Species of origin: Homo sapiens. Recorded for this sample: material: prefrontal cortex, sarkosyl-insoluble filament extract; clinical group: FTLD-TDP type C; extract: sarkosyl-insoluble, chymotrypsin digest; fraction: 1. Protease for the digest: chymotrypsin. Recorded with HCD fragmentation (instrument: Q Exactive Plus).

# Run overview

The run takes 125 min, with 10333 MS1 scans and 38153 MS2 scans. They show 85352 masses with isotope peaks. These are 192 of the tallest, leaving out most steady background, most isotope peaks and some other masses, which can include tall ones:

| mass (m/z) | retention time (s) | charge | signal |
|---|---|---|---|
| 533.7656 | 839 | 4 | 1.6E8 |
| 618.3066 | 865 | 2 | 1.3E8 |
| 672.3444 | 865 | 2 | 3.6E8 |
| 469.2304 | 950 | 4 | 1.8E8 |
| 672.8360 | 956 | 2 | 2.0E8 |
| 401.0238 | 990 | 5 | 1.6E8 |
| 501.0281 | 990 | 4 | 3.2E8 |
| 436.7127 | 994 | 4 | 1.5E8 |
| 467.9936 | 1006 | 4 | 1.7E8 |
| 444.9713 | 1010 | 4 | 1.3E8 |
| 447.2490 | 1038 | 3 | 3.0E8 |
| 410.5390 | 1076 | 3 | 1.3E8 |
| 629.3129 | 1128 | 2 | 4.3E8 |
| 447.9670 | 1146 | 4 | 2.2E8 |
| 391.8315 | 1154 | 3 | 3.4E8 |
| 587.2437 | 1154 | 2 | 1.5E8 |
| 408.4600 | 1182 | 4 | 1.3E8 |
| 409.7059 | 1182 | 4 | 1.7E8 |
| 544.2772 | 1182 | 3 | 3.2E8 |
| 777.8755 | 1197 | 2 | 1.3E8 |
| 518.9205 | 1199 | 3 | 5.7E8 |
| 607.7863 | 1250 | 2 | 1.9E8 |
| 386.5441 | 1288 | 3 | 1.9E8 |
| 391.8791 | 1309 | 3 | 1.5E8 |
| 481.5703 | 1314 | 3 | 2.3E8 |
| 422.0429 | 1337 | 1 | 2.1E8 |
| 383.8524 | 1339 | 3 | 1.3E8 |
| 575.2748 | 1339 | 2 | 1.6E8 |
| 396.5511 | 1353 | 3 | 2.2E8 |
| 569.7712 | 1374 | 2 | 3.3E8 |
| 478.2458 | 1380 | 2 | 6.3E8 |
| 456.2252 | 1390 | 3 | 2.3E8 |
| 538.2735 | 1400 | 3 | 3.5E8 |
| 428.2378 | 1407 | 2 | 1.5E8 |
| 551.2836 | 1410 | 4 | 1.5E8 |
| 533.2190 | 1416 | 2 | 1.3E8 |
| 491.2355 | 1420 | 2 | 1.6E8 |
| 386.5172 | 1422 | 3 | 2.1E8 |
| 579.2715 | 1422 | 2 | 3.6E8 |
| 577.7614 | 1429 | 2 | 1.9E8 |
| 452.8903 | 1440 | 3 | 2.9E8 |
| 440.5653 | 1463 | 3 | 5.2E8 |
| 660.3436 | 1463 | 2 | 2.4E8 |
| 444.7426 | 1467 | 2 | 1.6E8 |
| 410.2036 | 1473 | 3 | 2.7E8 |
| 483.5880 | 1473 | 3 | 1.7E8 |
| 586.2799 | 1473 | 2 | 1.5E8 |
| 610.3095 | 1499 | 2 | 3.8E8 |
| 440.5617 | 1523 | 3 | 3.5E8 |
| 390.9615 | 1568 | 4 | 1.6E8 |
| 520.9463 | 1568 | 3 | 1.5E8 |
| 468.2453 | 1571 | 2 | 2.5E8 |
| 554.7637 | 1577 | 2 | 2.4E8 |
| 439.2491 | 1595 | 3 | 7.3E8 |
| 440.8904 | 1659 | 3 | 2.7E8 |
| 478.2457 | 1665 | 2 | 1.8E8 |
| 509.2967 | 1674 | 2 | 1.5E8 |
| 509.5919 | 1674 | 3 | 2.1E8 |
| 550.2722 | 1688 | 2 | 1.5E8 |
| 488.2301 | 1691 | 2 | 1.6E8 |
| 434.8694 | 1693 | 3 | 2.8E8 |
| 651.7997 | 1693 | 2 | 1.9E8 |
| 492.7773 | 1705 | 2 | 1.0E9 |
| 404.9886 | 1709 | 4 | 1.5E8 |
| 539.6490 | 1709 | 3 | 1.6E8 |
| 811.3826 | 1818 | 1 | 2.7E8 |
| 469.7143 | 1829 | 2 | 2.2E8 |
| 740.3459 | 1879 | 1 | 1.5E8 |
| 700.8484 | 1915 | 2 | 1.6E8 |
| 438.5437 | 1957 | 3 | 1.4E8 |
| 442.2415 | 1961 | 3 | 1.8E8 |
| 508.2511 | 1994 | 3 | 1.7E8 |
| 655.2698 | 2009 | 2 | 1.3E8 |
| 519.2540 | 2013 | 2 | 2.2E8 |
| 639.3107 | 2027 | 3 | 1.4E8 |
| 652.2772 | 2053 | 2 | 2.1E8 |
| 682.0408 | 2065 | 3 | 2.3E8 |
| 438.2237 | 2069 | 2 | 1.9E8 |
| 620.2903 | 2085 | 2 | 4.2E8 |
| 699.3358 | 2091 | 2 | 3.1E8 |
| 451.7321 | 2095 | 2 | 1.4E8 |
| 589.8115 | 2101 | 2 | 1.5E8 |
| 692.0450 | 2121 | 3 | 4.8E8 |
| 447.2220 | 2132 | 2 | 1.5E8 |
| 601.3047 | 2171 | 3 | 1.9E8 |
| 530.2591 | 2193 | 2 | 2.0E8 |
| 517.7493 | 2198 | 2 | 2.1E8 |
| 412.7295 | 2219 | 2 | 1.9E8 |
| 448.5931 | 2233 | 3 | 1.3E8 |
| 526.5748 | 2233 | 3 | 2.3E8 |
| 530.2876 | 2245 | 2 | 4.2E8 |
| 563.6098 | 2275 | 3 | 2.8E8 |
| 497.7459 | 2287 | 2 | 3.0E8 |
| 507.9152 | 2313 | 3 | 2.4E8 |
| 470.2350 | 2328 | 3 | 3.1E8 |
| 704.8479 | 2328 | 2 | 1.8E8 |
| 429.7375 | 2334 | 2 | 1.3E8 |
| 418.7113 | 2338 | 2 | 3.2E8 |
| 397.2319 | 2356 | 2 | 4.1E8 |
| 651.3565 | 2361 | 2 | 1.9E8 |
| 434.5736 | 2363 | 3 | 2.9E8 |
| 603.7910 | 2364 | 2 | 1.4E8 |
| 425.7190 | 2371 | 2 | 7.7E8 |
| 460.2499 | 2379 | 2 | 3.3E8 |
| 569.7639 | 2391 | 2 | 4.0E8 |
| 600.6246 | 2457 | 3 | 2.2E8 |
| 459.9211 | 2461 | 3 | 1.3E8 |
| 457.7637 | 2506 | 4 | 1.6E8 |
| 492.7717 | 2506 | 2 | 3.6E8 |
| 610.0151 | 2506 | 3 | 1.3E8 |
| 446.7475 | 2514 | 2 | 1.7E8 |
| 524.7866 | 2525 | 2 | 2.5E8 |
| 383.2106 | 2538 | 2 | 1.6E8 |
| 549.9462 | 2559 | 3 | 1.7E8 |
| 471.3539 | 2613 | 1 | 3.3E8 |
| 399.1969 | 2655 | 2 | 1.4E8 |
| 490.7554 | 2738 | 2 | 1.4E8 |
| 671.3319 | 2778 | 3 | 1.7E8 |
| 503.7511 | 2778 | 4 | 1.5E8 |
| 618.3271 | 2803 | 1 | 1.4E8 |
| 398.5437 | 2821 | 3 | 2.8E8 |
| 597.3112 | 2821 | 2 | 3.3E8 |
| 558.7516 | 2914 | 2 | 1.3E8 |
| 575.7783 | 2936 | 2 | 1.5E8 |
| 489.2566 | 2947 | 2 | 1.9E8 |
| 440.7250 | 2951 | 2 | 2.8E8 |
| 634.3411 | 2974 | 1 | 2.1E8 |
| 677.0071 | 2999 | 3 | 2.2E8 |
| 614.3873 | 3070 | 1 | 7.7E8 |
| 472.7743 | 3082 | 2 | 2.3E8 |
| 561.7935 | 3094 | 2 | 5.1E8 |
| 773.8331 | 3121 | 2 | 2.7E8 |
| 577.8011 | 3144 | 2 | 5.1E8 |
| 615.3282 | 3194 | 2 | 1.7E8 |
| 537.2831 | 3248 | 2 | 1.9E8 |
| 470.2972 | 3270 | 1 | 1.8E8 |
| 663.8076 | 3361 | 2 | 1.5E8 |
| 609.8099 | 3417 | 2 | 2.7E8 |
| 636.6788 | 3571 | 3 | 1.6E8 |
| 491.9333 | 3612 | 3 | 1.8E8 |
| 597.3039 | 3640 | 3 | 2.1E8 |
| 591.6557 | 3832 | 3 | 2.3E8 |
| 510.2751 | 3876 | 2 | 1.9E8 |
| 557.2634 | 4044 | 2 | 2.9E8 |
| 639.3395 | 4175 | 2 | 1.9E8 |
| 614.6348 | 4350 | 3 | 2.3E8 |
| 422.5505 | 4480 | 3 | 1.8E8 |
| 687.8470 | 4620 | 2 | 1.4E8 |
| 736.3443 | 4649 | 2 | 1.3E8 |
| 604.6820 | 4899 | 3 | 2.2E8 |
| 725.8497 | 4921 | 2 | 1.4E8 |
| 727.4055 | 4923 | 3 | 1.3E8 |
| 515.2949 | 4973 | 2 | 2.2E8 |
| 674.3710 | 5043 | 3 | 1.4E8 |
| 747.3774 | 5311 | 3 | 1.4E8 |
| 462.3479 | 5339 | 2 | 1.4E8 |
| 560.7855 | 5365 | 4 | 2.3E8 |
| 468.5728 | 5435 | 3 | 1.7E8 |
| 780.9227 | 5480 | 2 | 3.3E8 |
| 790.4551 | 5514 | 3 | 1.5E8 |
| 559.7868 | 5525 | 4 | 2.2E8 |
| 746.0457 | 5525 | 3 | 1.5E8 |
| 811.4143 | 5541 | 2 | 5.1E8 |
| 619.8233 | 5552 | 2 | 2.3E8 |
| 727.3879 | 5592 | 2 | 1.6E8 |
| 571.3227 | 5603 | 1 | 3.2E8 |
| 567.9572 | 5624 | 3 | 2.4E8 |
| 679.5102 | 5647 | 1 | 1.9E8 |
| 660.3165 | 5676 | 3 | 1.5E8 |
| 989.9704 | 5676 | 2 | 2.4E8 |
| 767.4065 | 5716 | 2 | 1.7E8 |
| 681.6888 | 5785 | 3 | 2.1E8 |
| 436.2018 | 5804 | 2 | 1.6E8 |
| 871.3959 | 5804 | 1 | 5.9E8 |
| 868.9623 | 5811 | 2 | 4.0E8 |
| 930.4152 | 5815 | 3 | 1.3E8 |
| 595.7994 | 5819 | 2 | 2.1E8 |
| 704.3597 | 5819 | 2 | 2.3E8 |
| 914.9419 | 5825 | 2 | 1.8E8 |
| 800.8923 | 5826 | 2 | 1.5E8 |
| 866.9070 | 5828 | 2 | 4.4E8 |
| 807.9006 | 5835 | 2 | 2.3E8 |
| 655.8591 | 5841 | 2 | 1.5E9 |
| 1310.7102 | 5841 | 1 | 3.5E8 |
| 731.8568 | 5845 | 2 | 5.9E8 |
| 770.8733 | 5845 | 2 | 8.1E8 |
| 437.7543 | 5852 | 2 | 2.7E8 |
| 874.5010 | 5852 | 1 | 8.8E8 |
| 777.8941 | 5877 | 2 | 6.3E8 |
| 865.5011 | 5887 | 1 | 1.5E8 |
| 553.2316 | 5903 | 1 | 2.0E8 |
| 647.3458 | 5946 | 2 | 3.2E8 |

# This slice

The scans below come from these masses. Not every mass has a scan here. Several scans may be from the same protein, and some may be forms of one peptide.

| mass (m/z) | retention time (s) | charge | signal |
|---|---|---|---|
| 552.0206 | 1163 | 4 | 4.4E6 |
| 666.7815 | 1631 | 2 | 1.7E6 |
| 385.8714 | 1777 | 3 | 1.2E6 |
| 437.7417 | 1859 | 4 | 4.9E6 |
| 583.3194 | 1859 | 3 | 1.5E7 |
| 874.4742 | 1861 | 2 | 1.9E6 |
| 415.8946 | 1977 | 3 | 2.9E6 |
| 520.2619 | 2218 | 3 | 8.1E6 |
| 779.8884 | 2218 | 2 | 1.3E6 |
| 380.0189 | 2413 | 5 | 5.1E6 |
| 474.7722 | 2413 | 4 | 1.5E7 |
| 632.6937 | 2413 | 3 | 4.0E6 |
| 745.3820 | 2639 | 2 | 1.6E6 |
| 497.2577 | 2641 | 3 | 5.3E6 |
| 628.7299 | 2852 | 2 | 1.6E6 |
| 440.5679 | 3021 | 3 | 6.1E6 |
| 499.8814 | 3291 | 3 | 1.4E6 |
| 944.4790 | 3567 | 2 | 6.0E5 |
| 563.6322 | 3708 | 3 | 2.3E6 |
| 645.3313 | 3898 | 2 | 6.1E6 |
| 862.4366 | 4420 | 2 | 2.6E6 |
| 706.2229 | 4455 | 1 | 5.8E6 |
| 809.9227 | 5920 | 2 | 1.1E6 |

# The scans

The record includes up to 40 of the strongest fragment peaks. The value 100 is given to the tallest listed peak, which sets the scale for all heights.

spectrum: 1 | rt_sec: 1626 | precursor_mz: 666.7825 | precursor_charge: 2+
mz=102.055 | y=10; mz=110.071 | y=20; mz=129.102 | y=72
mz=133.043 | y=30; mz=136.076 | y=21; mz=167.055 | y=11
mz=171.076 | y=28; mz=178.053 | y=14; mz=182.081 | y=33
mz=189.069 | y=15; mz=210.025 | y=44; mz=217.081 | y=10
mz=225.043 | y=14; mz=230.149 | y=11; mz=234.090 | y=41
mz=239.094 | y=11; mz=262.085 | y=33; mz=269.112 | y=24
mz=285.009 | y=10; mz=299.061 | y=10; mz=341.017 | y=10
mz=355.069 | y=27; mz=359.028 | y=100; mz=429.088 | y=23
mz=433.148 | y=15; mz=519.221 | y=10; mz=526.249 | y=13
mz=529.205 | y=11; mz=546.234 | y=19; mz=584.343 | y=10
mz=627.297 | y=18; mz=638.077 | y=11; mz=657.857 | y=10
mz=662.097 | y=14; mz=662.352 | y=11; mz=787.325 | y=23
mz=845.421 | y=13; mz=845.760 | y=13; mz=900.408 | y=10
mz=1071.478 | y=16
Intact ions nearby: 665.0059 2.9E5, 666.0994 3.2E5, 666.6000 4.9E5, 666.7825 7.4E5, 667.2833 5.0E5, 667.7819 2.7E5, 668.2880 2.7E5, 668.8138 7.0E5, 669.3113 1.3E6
Peak identities: 182.081 [y1 +Y], 269.112 [y2 +S], 526.249 [y4 +KE], 627.297 [y5 +T], 787.325 [y6 +C[Carbamidomethyl]], 900.408 [y7 +L], 1071.478 [y9 +GN], 262.085 [b2 +C[Carbamidomethyl]T], 433.148 [b4 +GN], 546.234 [b5 +L], 529.205 [b5-NH3], 133.043 [a1], 234.090 [a2], 519.221 [internal-C[Carbamidomethyl]TKE], 102.055 [E immonium], 136.076 [Y immonium]
Top candidate: C[Carbamidomethyl]TGNLC[Carbamidomethyl]TKESY
How sure: confident, 99%
Protein: Vacuolar protein sorting-associated protein 29 (VPS29, Q9UBQ0)

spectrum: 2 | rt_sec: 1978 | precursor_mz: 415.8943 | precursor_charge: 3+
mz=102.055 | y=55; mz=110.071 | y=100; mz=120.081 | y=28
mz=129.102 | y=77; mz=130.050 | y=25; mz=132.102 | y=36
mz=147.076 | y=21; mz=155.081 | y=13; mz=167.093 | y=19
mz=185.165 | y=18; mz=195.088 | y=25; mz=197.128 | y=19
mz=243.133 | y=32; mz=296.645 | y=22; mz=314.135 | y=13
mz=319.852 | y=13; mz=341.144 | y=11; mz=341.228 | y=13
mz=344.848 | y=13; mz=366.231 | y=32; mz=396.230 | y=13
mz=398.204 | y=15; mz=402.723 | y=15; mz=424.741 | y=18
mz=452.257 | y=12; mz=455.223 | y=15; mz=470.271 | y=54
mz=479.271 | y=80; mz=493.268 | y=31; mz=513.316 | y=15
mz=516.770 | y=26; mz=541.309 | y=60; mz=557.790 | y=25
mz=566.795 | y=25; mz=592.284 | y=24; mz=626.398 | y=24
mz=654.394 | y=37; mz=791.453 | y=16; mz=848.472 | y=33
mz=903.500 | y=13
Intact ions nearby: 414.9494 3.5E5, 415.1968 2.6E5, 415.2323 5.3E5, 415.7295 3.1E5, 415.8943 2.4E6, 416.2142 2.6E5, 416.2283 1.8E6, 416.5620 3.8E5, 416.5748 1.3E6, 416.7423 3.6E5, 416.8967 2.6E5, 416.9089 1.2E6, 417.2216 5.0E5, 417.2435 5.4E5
Peak identities: 132.102 [y1 +L], 398.204 [y3 +HE], 455.223 [y4 +G], 592.284 [y5 +H], 296.645 [y5²⁺], 341.228 [b3 +RAI], 470.271 [b4 +E], 541.309 [b5 +A], 654.394 [b6 +L], 791.453 [b7 +H], 396.230 [b7²⁺], 848.472 [b8 +G], 424.741 [b8²⁺], 493.268 [b9²⁺ +H], 557.790 [b10²⁺ +E], 243.133 [y2-H2O], 452.257 [b4-H2O], 513.316 [a5], 626.398 [a6], 167.093 [internal-HG-CO], 195.088 [internal-HG], 102.055 [E immonium], 110.071 [H immonium]
Top candidate: RAIEALHGHEL
How sure: confident, 99%
Protein: RNA-binding protein 14 (RBM14, Q96PK6)

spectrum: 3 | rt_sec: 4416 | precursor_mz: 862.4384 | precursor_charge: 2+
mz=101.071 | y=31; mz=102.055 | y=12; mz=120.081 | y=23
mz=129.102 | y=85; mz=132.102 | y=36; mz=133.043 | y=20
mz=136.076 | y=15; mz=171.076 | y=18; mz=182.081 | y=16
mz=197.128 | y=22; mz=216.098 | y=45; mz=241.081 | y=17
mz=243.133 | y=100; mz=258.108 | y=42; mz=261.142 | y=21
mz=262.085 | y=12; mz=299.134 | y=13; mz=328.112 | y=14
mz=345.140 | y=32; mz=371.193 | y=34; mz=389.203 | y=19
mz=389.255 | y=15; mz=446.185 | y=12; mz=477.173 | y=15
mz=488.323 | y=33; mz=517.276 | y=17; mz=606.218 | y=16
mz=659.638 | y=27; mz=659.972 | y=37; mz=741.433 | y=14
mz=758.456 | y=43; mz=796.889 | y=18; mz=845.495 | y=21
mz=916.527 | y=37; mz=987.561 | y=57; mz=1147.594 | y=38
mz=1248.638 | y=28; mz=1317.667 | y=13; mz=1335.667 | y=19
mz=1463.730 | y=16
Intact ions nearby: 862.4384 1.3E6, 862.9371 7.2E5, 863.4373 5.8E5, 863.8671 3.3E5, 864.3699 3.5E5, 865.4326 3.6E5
Peak identities: 132.102 [y1 +L], 261.142 [y2 +E], 389.203 [y3 +Q], 389.255 [b3 +KIF], 488.323 [b4 +V], 758.456 [b7 +GNV], 845.495 [b8 +S], 916.527 [b9 +A], 987.561 [b10 +A], 1147.594 [b11 +C[Carbamidomethyl]], 1248.638 [b12 +T], 1335.667 [b13 +S], 1463.730 [b14 +Q], 796.889 [b15²⁺ +E], 243.133 [y2-H2O], 371.193 [y3-H2O], 741.433 [b7-NH3], 1317.667 [b13-H2O], 216.098 [internal-SQ], 258.108 [internal-QE], 262.085 [internal-C[Carbamidomethyl]T], 345.140 [internal-SQE], 446.185 [internal-TSQE], 477.173 [internal-C[Carbamidomethyl]TSQ], 101.071 [Q immonium], 102.055 [E immonium], 120.081 [F immonium], 133.043 [C(cam) immonium]
Top candidate: KIFVGNVSAAC[Carbamidomethyl]TSQEL
How sure: confident, 99%
Protein: RNA-binding protein 14 (RBM14, Q96PK6)

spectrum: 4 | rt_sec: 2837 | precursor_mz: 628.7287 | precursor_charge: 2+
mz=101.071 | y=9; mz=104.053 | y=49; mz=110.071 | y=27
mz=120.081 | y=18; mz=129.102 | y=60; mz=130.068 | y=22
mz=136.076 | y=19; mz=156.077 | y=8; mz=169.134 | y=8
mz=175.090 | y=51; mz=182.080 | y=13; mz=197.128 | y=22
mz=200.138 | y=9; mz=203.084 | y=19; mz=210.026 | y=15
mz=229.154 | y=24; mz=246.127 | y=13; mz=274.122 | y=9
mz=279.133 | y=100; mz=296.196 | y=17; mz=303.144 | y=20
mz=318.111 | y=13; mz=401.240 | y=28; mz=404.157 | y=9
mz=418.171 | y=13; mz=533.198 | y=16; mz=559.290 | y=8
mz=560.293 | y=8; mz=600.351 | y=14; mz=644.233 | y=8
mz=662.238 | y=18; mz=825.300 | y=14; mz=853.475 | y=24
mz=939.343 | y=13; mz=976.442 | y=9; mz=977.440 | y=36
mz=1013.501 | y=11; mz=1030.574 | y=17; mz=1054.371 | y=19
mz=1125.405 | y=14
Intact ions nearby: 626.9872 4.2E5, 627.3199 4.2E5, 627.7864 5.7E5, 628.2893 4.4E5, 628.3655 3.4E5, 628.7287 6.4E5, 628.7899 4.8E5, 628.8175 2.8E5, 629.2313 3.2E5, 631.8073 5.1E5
Peak identities: 303.144 [y2 +HF], 418.171 [y3 +D], 533.198 [y4 +D], 662.238 [y5 +E], 825.300 [y6 +Y], 939.343 [y7 +N], 1054.371 [y8 +D], 1125.405 [y9 +A], 203.084 [b2 +MA], 318.111 [b3 +D], 644.233 [y5-H2O], 175.090 [a2], 104.053 [M immonium], 110.071 [H immonium], 120.081 [F immonium], 136.076 [Y immonium]
Top candidate: MADNYEDDHF
How sure: confident, 99%
Protein: ELKS/Rab6-interacting/CAST family member 1 (ERC1, Q8IUD2)

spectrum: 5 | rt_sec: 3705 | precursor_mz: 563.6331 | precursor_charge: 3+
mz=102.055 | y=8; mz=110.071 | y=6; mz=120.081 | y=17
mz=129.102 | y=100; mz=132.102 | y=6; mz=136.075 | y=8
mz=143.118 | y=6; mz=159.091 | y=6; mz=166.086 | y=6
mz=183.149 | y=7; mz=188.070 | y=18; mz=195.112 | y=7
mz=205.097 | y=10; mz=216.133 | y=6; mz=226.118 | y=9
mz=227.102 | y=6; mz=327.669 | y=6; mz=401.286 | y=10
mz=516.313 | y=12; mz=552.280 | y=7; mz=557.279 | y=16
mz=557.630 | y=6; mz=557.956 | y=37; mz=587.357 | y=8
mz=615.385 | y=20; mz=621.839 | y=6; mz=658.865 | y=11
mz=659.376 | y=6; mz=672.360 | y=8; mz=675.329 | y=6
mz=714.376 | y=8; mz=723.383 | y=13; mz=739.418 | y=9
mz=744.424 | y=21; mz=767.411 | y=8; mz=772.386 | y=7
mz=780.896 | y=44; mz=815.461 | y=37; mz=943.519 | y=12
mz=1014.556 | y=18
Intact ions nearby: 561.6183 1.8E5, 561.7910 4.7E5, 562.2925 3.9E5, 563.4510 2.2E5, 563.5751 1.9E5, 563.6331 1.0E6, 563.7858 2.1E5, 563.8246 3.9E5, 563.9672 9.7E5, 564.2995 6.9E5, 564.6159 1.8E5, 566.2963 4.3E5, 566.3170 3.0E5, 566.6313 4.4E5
Peak identities: 132.102 [y1 +L], 401.286 [y3 +RL], 516.313 [y4 +D], 615.385 [y5 +V], 744.424 [y6 +E], 815.461 [y7 +A], 943.519 [y8 +Q], 1014.556 [y9 +A], 658.865 [y12²⁺ +SSK], 723.383 [y13²⁺ +E], 780.896 [y14²⁺ +D], 675.329 [b6], 714.376 [y13-H2O²⁺], 772.386 [y14-NH3²⁺], 226.118 [b2-H2O], 227.102 [b2-NH3], 216.133 [a2], 557.630 [prec-H2O³⁺], 557.956 [prec-NH3³⁺], 102.055 [E immonium]
Top candidate: KDESSKAQAEVDRLL
How sure: confident, 99%
Protein: ELKS/Rab6-interacting/CAST family member 1 (ERC1, Q8IUD2)

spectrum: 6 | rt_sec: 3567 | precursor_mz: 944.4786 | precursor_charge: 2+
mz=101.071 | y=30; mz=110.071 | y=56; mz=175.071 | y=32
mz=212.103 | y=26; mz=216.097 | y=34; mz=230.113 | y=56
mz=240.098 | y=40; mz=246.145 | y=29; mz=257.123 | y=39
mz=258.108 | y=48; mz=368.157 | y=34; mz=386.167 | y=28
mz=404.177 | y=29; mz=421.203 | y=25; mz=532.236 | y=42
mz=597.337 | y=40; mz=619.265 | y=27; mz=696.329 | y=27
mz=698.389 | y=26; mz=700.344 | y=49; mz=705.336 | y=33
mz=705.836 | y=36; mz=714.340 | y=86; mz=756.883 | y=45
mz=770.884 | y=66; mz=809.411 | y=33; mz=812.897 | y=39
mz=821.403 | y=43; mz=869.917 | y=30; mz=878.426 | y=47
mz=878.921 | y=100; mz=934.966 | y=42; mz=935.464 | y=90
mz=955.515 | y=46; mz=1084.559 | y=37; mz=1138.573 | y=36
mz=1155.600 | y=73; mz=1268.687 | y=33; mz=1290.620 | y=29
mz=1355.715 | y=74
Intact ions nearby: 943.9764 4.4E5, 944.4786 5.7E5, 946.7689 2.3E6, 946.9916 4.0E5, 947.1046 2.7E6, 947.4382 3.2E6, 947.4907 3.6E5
Peak identities: 246.145 [y2 +NL], 597.337 [y5 +HLT], 698.389 [y6 +T], 955.515 [y8 +KE], 1084.559 [y9 +E], 1155.600 [y10 +A], 1268.687 [y11 +L], 1355.715 [y12 +S], 175.071 [b2 +SS], 404.177 [b4 +TQ], 532.236 [b5 +Q], 619.265 [b6 +S], 1290.620 [b12], 714.340 [b13²⁺ +H], 770.884 [b14²⁺ +L], 821.403 [b15²⁺ +T], 878.426 [b16²⁺ +N], 809.411 [y7-H2O], 1138.573 [y10-NH3], 258.108 [b3-H2O], 386.167 [b4-H2O], 705.336 [b13-H2O²⁺], 705.836 [b13-NH3²⁺], 812.897 [b15-NH3²⁺], 869.917 [b16-NH3²⁺], 934.966 [prec-H2O²⁺], 935.464 [prec-NH3²⁺], 212.103 [internal-TQ-H2O], 216.097 [internal-QS], 230.113 [internal-TQ], 257.123 [internal-QQ], 368.157 [internal-ETH], 101.071 [Q immonium], 110.071 [H immonium], 878.921 [b16²⁺ isotope]
Top candidate: SSTQQSLAEKETHLTNL with an M+1 precursor
How sure: confident, 99%
Protein: ELKS/Rab6-interacting/CAST family member 1 (ERC1, Q8IUD2)

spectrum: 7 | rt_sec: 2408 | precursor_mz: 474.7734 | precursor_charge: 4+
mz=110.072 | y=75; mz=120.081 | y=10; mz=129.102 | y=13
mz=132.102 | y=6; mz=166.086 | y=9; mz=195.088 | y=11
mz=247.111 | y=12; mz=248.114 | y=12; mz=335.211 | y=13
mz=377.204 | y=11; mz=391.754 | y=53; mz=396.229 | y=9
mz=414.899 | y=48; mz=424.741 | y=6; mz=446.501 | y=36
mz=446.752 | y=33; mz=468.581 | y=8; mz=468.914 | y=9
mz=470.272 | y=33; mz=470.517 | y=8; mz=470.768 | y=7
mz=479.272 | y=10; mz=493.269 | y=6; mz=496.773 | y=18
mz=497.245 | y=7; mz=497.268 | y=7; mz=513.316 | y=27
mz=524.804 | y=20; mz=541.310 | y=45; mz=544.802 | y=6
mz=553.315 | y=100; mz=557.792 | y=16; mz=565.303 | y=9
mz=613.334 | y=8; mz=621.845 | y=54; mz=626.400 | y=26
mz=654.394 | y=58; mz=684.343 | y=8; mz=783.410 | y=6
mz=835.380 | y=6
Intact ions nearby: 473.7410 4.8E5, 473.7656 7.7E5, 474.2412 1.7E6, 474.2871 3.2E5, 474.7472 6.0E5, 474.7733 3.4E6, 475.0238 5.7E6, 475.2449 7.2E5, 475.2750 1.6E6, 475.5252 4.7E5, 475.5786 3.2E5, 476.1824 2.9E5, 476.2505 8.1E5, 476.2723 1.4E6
Relative to scan 2, the neutral mass is about 650.40 Da heavier. The peaks in common include that scan's b4, b5, b6, b7²⁺, b8²⁺, b9²⁺, b10²⁺ and y1. Moved by the same mass, divided by the ion's charge: that scan's y5²⁺ to 621.845 (y11²⁺ here).
Peak identities: 132.102 [y1 +L], 513.316 [y5], 335.211 [y6²⁺ +R], 391.754 [y7²⁺ +L], 524.804 [y9²⁺ +HE], 553.315 [y10²⁺ +G], 621.845 [y11²⁺ +H], 414.899 [y11³⁺], 470.272 [b4], 541.310 [b5 +A], 654.394 [b6 +L], 396.229 [b7²⁺ +H], 424.741 [b8²⁺ +G], 493.269 [b9²⁺ +H], 557.792 [b10²⁺ +E], 544.802 [y10-NH3²⁺], 613.334 [y11-NH3²⁺], 626.400 [a6], 470.517 [prec-NH3⁴⁺], 195.088 [internal-HG], 110.072 [H immonium], 470.768 [prec-NH3⁴⁺ isotope]
Top candidate: RAIEALHGHELRPGRAL
How sure: confident, 99%
Protein: RNA-binding protein 14 (RBM14, Q96PK6)

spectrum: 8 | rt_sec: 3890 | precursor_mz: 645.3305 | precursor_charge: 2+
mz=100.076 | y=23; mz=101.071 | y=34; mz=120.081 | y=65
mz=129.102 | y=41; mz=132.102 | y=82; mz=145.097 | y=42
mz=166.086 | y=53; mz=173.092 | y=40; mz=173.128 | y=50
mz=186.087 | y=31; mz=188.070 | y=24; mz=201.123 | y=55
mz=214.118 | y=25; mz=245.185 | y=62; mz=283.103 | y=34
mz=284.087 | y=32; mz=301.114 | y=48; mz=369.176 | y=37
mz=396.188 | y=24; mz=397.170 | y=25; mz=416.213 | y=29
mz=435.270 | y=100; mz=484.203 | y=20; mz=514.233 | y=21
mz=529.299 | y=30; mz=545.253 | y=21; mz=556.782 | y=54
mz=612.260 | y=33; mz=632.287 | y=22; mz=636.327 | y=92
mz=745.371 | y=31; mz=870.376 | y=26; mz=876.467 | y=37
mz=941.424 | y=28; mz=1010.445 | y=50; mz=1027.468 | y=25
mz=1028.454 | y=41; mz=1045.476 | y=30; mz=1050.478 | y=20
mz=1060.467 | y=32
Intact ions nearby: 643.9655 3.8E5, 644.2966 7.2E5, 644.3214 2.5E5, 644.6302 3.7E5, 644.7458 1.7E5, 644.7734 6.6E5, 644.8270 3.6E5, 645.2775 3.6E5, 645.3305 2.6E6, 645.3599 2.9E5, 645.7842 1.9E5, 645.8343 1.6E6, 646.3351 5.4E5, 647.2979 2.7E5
Peak identities: 132.102 [y1 +L], 245.185 [y2 +L], 876.467 [y8], 186.087 [b2 +QG], 301.114 [b3 +D], 1045.476 [b10], 283.103 [b3-H2O], 284.087 [b3-NH3], 396.188 [b4-H2O], 397.170 [b4-NH3], 484.203 [b5-NH3], 612.260 [b6-H2O], 870.376 [b8-NH3], 941.424 [b9-NH3], 1027.468 [b10-H2O], 1028.454 [b10-NH3], 514.233 [b10-H2O²⁺], 101.071 [a1], 636.327 [prec-H2O²⁺], 173.128 [internal-LS-CO], 201.123 [internal-LS], 416.213 [internal-KEAS]
Top candidate: QGDLSEKEASLL
How sure: fairly confident, 90%
Protein: ELKS/Rab6-interacting/CAST family member 1 (ERC1, Q8IUD2)

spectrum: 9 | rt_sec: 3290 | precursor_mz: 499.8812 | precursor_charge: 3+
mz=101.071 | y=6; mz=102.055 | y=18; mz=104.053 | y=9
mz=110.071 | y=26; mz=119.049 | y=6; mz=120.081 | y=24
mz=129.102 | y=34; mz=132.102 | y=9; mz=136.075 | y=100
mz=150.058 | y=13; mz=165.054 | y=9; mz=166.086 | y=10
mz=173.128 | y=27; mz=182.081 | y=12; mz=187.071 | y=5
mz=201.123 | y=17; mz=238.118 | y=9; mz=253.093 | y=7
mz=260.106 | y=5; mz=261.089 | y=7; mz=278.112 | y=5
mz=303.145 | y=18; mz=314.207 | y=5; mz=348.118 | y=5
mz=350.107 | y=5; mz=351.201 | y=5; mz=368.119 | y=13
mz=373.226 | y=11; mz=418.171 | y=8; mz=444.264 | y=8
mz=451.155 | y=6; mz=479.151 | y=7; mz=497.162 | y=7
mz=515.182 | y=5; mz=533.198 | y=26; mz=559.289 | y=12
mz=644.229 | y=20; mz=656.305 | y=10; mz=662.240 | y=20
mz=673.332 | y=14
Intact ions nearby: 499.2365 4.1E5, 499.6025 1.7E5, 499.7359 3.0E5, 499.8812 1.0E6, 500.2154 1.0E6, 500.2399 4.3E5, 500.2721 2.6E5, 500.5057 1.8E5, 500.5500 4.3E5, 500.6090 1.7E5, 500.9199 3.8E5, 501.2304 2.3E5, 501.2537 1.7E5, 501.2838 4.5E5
Against scan 4, this peptide measures about 241.18 Da heavier. Shared peaks include that scan's y2, y3, y4 and y5. Moved by the same mass: scan 4's b2 to 444.264 (b4 here), b3 to 559.289 (b5 here).
Peak identities: 166.086 [y1 +F], 303.145 [y2 +H], 418.171 [y3 +D], 533.198 [y4 +D], 662.240 [y5 +E], 373.226 [b3 +KLM], 444.264 [b4 +A], 559.289 [b5 +D], 673.332 [b6 +N], 515.182 [y4-H2O], 644.229 [y5-H2O], 656.305 [b6-NH3], 187.071 [internal-AD], 253.093 [internal-DH], 278.112 [internal-NY], 368.119 [internal-DDH], 497.162 [internal-EDDH], 102.055 [E immonium], 104.053 [M immonium], 110.071 [H immonium], 120.081 [F immonium], 136.075 [Y immonium]
Top candidate: KLMADNYEDDHF
How sure: confident, 99%
Protein: ELKS/Rab6-interacting/CAST family member 1 (ERC1, Q8IUD2)

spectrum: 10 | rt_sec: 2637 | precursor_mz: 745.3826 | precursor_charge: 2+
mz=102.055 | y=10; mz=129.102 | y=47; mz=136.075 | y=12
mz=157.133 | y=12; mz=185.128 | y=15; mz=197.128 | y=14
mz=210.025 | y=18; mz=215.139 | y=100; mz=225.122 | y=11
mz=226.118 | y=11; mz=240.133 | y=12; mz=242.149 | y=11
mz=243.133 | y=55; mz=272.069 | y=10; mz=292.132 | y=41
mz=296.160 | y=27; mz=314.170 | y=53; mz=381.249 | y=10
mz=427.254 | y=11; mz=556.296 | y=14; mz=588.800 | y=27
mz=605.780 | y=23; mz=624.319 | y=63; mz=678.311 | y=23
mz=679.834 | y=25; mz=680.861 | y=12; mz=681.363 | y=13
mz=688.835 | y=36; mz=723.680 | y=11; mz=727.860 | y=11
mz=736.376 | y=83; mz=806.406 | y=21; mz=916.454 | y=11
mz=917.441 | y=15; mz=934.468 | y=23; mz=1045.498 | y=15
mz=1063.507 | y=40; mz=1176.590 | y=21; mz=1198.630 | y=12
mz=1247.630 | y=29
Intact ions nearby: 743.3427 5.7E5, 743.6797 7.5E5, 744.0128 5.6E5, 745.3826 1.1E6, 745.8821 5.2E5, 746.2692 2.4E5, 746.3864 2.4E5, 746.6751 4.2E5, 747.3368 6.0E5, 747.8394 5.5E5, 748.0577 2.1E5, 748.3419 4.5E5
Peak identities: 292.132 [y2 +C[Carbamidomethyl]L], 678.311 [y5 +KEE], 806.406 [y6 +K], 934.468 [y7 +Q], 1063.507 [y8 +E], 1176.590 [y9 +L], 588.800 [y9²⁺], 1247.630 [y10 +A], 624.319 [y10²⁺], 680.861 [y11²⁺ +I], 243.133 [b2 +EI], 314.170 [b3 +A], 427.254 [b4 +L], 556.296 [b5 +E], 1198.630 [b10], 679.834 [b11²⁺ +C[Carbamidomethyl]], 916.454 [y7-H2O], 917.441 [y7-NH3], 1045.498 [y8-H2O], 225.122 [b2-H2O], 296.160 [b3-H2O], 102.055 [a1], 215.139 [a2], 736.376 [prec-H2O²⁺], 157.133 [internal-IA-CO], 185.128 [internal-IA], 681.363 [y11²⁺ isotope]
Top candidate: EIALEQKKEEC[Carbamidomethyl]L
How sure: confident, 99%
Protein: ELKS/Rab6-interacting/CAST family member 1 (ERC1, Q8IUD2)

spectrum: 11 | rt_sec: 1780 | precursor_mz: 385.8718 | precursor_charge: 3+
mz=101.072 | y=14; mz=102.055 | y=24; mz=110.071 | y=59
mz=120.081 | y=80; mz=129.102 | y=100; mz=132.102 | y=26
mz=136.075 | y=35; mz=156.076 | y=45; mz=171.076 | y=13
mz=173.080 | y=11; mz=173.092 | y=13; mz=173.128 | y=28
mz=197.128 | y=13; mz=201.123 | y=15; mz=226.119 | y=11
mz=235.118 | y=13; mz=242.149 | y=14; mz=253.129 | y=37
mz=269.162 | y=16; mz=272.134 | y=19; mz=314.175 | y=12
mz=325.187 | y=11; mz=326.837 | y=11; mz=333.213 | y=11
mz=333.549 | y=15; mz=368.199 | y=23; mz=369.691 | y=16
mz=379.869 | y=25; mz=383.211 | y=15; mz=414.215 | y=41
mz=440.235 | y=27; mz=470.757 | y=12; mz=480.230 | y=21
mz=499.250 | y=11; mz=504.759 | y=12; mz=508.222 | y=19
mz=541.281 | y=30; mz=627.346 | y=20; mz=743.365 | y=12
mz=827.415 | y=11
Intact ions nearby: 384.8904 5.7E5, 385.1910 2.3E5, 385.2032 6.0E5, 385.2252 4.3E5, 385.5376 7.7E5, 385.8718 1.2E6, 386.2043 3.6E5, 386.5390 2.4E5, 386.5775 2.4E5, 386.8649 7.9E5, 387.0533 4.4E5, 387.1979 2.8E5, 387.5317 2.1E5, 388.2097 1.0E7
Peak identities: 132.102 [y1 +L], 269.162 [y2 +H], 499.250 [y4 +ET], 627.346 [y5 +K], 314.175 [y5²⁺], 827.415 [y7 +AE], 414.215 [y7²⁺], 470.757 [y8²⁺ +L], 369.691 [y6-H2O²⁺], 101.072 [a1], 379.869 [prec-H2O³⁺], 102.055 [E immonium], 110.071 [H immonium]
Top candidate: QSLAEKETHL
How sure: confident, 99%
Protein: ELKS/Rab6-interacting/CAST family member 1 (ERC1, Q8IUD2)

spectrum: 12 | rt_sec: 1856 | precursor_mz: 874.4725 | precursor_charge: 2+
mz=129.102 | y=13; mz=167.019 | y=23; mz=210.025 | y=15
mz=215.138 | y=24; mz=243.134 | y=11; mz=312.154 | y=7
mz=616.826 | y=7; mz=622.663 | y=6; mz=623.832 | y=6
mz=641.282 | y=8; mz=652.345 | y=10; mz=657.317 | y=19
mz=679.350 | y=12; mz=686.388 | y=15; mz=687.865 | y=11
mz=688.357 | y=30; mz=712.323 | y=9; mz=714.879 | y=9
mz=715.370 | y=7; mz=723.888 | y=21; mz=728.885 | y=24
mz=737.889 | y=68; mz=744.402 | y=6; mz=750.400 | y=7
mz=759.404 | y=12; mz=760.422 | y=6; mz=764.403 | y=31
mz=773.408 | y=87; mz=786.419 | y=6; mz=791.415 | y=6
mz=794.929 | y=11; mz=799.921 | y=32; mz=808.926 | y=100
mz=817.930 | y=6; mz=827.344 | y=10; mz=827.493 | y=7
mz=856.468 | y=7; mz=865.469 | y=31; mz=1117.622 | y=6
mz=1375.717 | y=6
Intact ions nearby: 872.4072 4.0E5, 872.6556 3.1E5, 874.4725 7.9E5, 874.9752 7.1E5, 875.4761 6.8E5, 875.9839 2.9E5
Peak identities: 243.134 [b2 +EL], 760.422 [b7], 1117.622 [b10 +KTQ], 623.832 [b11²⁺ +E], 1375.717 [b12 +E], 688.357 [b12²⁺], 737.889 [b13²⁺ +V], 773.408 [b14²⁺ +A], 808.926 [b15²⁺ +A], 744.402 [y14-H2O²⁺], 312.154 [b3-H2O], 679.350 [b12-H2O²⁺], 728.885 [b13-H2O²⁺], 764.403 [b14-H2O²⁺], 799.921 [b15-H2O²⁺], 215.138 [a2], 865.469 [prec-H2O²⁺]
Top candidate: ELSSSKKKTQEEVAAL
How sure: confident, 99%
Protein: ELKS/Rab6-interacting/CAST family member 1 (ERC1, Q8IUD2)

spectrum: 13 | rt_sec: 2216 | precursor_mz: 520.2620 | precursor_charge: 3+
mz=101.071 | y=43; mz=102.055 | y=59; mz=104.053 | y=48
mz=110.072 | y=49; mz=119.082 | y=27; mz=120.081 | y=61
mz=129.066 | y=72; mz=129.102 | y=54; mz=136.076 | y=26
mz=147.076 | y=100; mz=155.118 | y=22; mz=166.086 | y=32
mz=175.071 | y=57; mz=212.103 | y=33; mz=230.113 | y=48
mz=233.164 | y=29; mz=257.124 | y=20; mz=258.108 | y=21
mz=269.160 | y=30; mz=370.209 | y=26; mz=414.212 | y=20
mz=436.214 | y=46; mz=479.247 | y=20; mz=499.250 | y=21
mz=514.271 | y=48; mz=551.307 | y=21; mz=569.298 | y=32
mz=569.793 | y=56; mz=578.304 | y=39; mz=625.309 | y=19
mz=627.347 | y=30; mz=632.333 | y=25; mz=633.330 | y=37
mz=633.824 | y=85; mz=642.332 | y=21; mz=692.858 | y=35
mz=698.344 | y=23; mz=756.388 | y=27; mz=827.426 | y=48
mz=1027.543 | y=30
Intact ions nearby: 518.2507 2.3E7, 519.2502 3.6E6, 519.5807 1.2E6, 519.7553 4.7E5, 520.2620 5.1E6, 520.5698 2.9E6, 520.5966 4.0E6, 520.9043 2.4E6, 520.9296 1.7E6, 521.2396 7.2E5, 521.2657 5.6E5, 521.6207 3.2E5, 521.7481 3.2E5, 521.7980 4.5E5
Compared with scan 11, this peptide measures about 403.17 Da heavier. Shared peaks include scan 11's y2, y4, y5, y7 and y7²⁺.
Peak identities: 269.160 [y2 +HL], 370.209 [y3 +T], 499.250 [y4 +E], 627.347 [y5 +K], 756.388 [y6 +E], 827.426 [y7 +A], 414.212 [y7²⁺], 1027.543 [y9 +SL], 514.271 [y9²⁺], 578.304 [y10²⁺ +Q], 642.332 [y11²⁺ +Q], 692.858 [y12²⁺ +T], 175.071 [b2 +SS], 569.298 [y10-H2O²⁺], 569.793 [y10-NH3²⁺], 633.330 [y11-H2O²⁺], 633.824 [y11-NH3²⁺], 258.108 [b3-H2O], 147.076 [a2], 212.103 [internal-TQ-H2O], 230.113 [internal-TQ], 257.124 [internal-QQ], 101.071 [Q immonium], 102.055 [E immonium], 110.072 [H immonium]
Top candidate: SSTQQSLAEKETHL
How sure: confident, 99%
Protein: ELKS/Rab6-interacting/CAST family member 1 (ERC1, Q8IUD2)

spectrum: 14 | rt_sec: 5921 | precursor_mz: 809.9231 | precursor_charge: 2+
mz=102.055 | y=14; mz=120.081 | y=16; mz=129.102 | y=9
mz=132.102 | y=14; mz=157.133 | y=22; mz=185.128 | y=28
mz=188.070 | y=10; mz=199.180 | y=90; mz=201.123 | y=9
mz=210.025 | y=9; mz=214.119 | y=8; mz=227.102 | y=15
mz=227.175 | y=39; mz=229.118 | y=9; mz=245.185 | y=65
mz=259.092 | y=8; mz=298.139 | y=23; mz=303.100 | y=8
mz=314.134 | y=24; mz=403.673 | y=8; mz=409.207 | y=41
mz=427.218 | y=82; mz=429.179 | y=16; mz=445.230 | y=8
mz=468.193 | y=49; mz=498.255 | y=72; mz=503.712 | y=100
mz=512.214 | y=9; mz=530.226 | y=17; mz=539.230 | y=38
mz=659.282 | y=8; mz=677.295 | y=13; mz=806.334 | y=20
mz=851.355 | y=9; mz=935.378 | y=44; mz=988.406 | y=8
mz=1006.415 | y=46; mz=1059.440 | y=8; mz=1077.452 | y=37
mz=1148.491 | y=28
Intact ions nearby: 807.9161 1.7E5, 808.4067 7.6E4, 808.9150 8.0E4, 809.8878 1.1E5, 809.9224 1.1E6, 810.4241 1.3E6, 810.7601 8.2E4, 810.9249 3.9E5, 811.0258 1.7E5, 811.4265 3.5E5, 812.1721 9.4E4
Peak identities: 132.102 [y1 +L], 245.185 [y2 +L], 227.175 [b2 +LI], 199.180 [a2], 214.119 [internal-AAA], 298.139 [internal-PEA], 429.179 [internal-PEAM], 530.226 [internal-PEAMT], 677.295 [internal-PEAMTF], 102.055 [E immonium], 120.081 [F immonium]
Top candidate: LIPEAMTFEEAAALL
How sure: tentative, 60%
Protein: Synaptic vesicle membrane protein VAT-1 homolog (VAT1, Q99536), if the peptide is right

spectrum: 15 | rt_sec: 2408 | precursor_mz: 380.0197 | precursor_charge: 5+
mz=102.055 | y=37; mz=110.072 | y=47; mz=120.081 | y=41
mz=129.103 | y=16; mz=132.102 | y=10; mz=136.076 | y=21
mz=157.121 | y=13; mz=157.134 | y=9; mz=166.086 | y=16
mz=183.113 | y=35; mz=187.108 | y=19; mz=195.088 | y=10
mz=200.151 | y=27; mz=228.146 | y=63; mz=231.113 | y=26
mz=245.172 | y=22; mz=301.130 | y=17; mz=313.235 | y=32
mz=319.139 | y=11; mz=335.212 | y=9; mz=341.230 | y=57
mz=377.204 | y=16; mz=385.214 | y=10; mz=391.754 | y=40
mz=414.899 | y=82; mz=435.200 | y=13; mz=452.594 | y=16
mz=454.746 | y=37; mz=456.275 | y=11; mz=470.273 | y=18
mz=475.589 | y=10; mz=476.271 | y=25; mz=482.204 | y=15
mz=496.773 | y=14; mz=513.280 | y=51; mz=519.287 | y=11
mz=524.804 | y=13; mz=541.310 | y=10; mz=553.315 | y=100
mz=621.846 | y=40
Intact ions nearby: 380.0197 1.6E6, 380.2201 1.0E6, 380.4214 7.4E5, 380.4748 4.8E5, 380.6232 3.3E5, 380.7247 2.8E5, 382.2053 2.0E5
The same neutral mass as scan 7, in a different charge state and at about the same time. Shared peaks include that scan's b5, y1, y6²⁺, y7²⁺, y9²⁺, y10²⁺, y11²⁺ and y11³⁺.
Peak identities: 132.102 [y1 +L], 335.212 [y6²⁺], 391.754 [y7²⁺ +L], 456.275 [y8²⁺ +E], 524.804 [y9²⁺ +H], 553.315 [y10²⁺ +G], 621.846 [y11²⁺ +H], 414.899 [y11³⁺], 452.594 [y12³⁺ +L], 476.271 [y13³⁺ +A], 519.287 [y14³⁺ +E], 228.146 [b2 +RA], 341.230 [b3 +I], 470.273 [b4 +E], 541.310 [b5 +A], 513.280 [b14³⁺], 200.151 [a2], 313.235 [a3], 195.088 [internal-HG], 102.055 [E immonium], 110.072 [H immonium]
Top candidate: RAIEALHGHELRPGRAL
How sure: confident, 99%
Protein: RNA-binding protein 14 (RBM14, Q96PK6)

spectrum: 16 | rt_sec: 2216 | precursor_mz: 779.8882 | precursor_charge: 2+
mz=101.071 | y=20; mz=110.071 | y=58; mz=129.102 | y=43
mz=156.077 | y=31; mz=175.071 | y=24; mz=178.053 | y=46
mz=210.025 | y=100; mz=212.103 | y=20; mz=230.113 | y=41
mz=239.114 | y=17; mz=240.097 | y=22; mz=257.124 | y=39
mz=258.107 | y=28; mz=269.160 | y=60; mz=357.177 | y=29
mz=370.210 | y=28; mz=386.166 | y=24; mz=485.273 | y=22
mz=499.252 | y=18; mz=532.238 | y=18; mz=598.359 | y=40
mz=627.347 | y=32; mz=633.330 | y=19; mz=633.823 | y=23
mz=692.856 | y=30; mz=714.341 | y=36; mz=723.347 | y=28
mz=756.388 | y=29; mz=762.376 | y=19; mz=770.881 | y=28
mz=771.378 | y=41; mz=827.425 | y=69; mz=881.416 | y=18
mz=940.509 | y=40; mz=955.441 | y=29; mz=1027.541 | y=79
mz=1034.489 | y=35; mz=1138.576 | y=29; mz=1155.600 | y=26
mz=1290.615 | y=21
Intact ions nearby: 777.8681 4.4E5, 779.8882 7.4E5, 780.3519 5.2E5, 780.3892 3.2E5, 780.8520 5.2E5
The same neutral mass as scan 13, at another charge and at about the same time. The peaks in common include scan 13's y2, y3, y4, y5, y6, y7, y9 and y12²⁺.
Peak identities: 269.160 [y2 +HL], 370.210 [y3 +T], 499.252 [y4 +E], 627.347 [y5 +K], 756.388 [y6 +E], 827.425 [y7 +A], 940.509 [y8 +L], 1027.541 [y9 +S], 1155.600 [y10 +Q], 692.856 [y12²⁺ +TQ], 175.071 [b2 +SS], 532.238 [b5 +TQQ], 1290.615 [b12], 714.341 [b13²⁺ +H], 1138.576 [y10-NH3], 633.330 [y11-H2O²⁺], 633.823 [y11-NH3²⁺], 258.107 [b3-H2O], 386.166 [b4-H2O], 770.881 [prec-H2O²⁺], 771.378 [prec-NH3²⁺], 212.103 [internal-TQ-H2O], 230.113 [internal-TQ], 239.114 [internal-TH], 257.124 [internal-QQ], 101.071 [Q immonium], 110.071 [H immonium]
Top candidate: SSTQQSLAEKETHL
How sure: confident, 99%
Protein: ELKS/Rab6-interacting/CAST family member 1 (ERC1, Q8IUD2)

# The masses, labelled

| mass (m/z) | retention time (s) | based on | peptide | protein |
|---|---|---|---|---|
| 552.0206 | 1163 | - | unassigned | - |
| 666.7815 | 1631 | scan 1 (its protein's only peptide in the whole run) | C[Carbamidomethyl]TGNLC[Carbamidomethyl]TKESY | VPS29 (rests on one peptide) |
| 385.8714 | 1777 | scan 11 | QSLAEKETHL | ERC1 |
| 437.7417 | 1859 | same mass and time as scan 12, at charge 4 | ELSSSKKKTQEEVAAL | ERC1 |
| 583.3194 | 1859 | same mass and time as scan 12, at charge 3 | ELSSSKKKTQEEVAAL | ERC1 |
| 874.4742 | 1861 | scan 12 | ELSSSKKKTQEEVAAL | ERC1 |
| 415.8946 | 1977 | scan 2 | RAIEALHGHEL | RBM14 |
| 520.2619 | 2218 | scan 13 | SSTQQSLAEKETHL | ERC1 |
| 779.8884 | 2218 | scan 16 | SSTQQSLAEKETHL | ERC1 |
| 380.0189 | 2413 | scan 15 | RAIEALHGHELRPGRAL | RBM14 |
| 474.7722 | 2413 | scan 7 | RAIEALHGHELRPGRAL | RBM14 |
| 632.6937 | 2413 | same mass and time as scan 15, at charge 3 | RAIEALHGHELRPGRAL | RBM14 |
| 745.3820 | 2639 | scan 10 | EIALEQKKEEC[Carbamidomethyl]L | ERC1 |
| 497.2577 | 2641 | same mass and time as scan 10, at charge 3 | EIALEQKKEEC[Carbamidomethyl]L | ERC1 |
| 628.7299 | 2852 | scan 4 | MADNYEDDHF | ERC1 |
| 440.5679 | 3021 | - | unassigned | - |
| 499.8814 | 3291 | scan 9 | KLMADNYEDDHF | ERC1 |
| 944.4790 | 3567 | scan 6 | SSTQQSLAEKETHLTNL with an M+1 precursor | ERC1 |
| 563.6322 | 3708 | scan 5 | KDESSKAQAEVDRLL | ERC1 |
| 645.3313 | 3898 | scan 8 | QGDLSEKEASLL | ERC1 |
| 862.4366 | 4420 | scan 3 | KIFVGNVSAAC[Carbamidomethyl]TSQEL | RBM14 |
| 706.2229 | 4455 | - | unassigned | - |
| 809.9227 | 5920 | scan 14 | LIPEAMTFEEAAALL (uncertain) | VAT1, if the peptide is right |

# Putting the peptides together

- Scans 2, 3, 7 and 15: 3 peptides of RNA-binding protein 14 (RBM14, Q96PK6). These scans cover residues 50-66 and 80-95 of its 669 residues.
- Scans 4, 5, 6, 8, 9, 10, 11, 12, 13 and 16: 9 peptides of ELKS/Rab6-interacting/CAST family member 1 (ERC1, Q8IUD2). These scans cover residues 665-676, 700-711, 748-762, 896-912, 946-961 and 981-992 of its 1116 residues.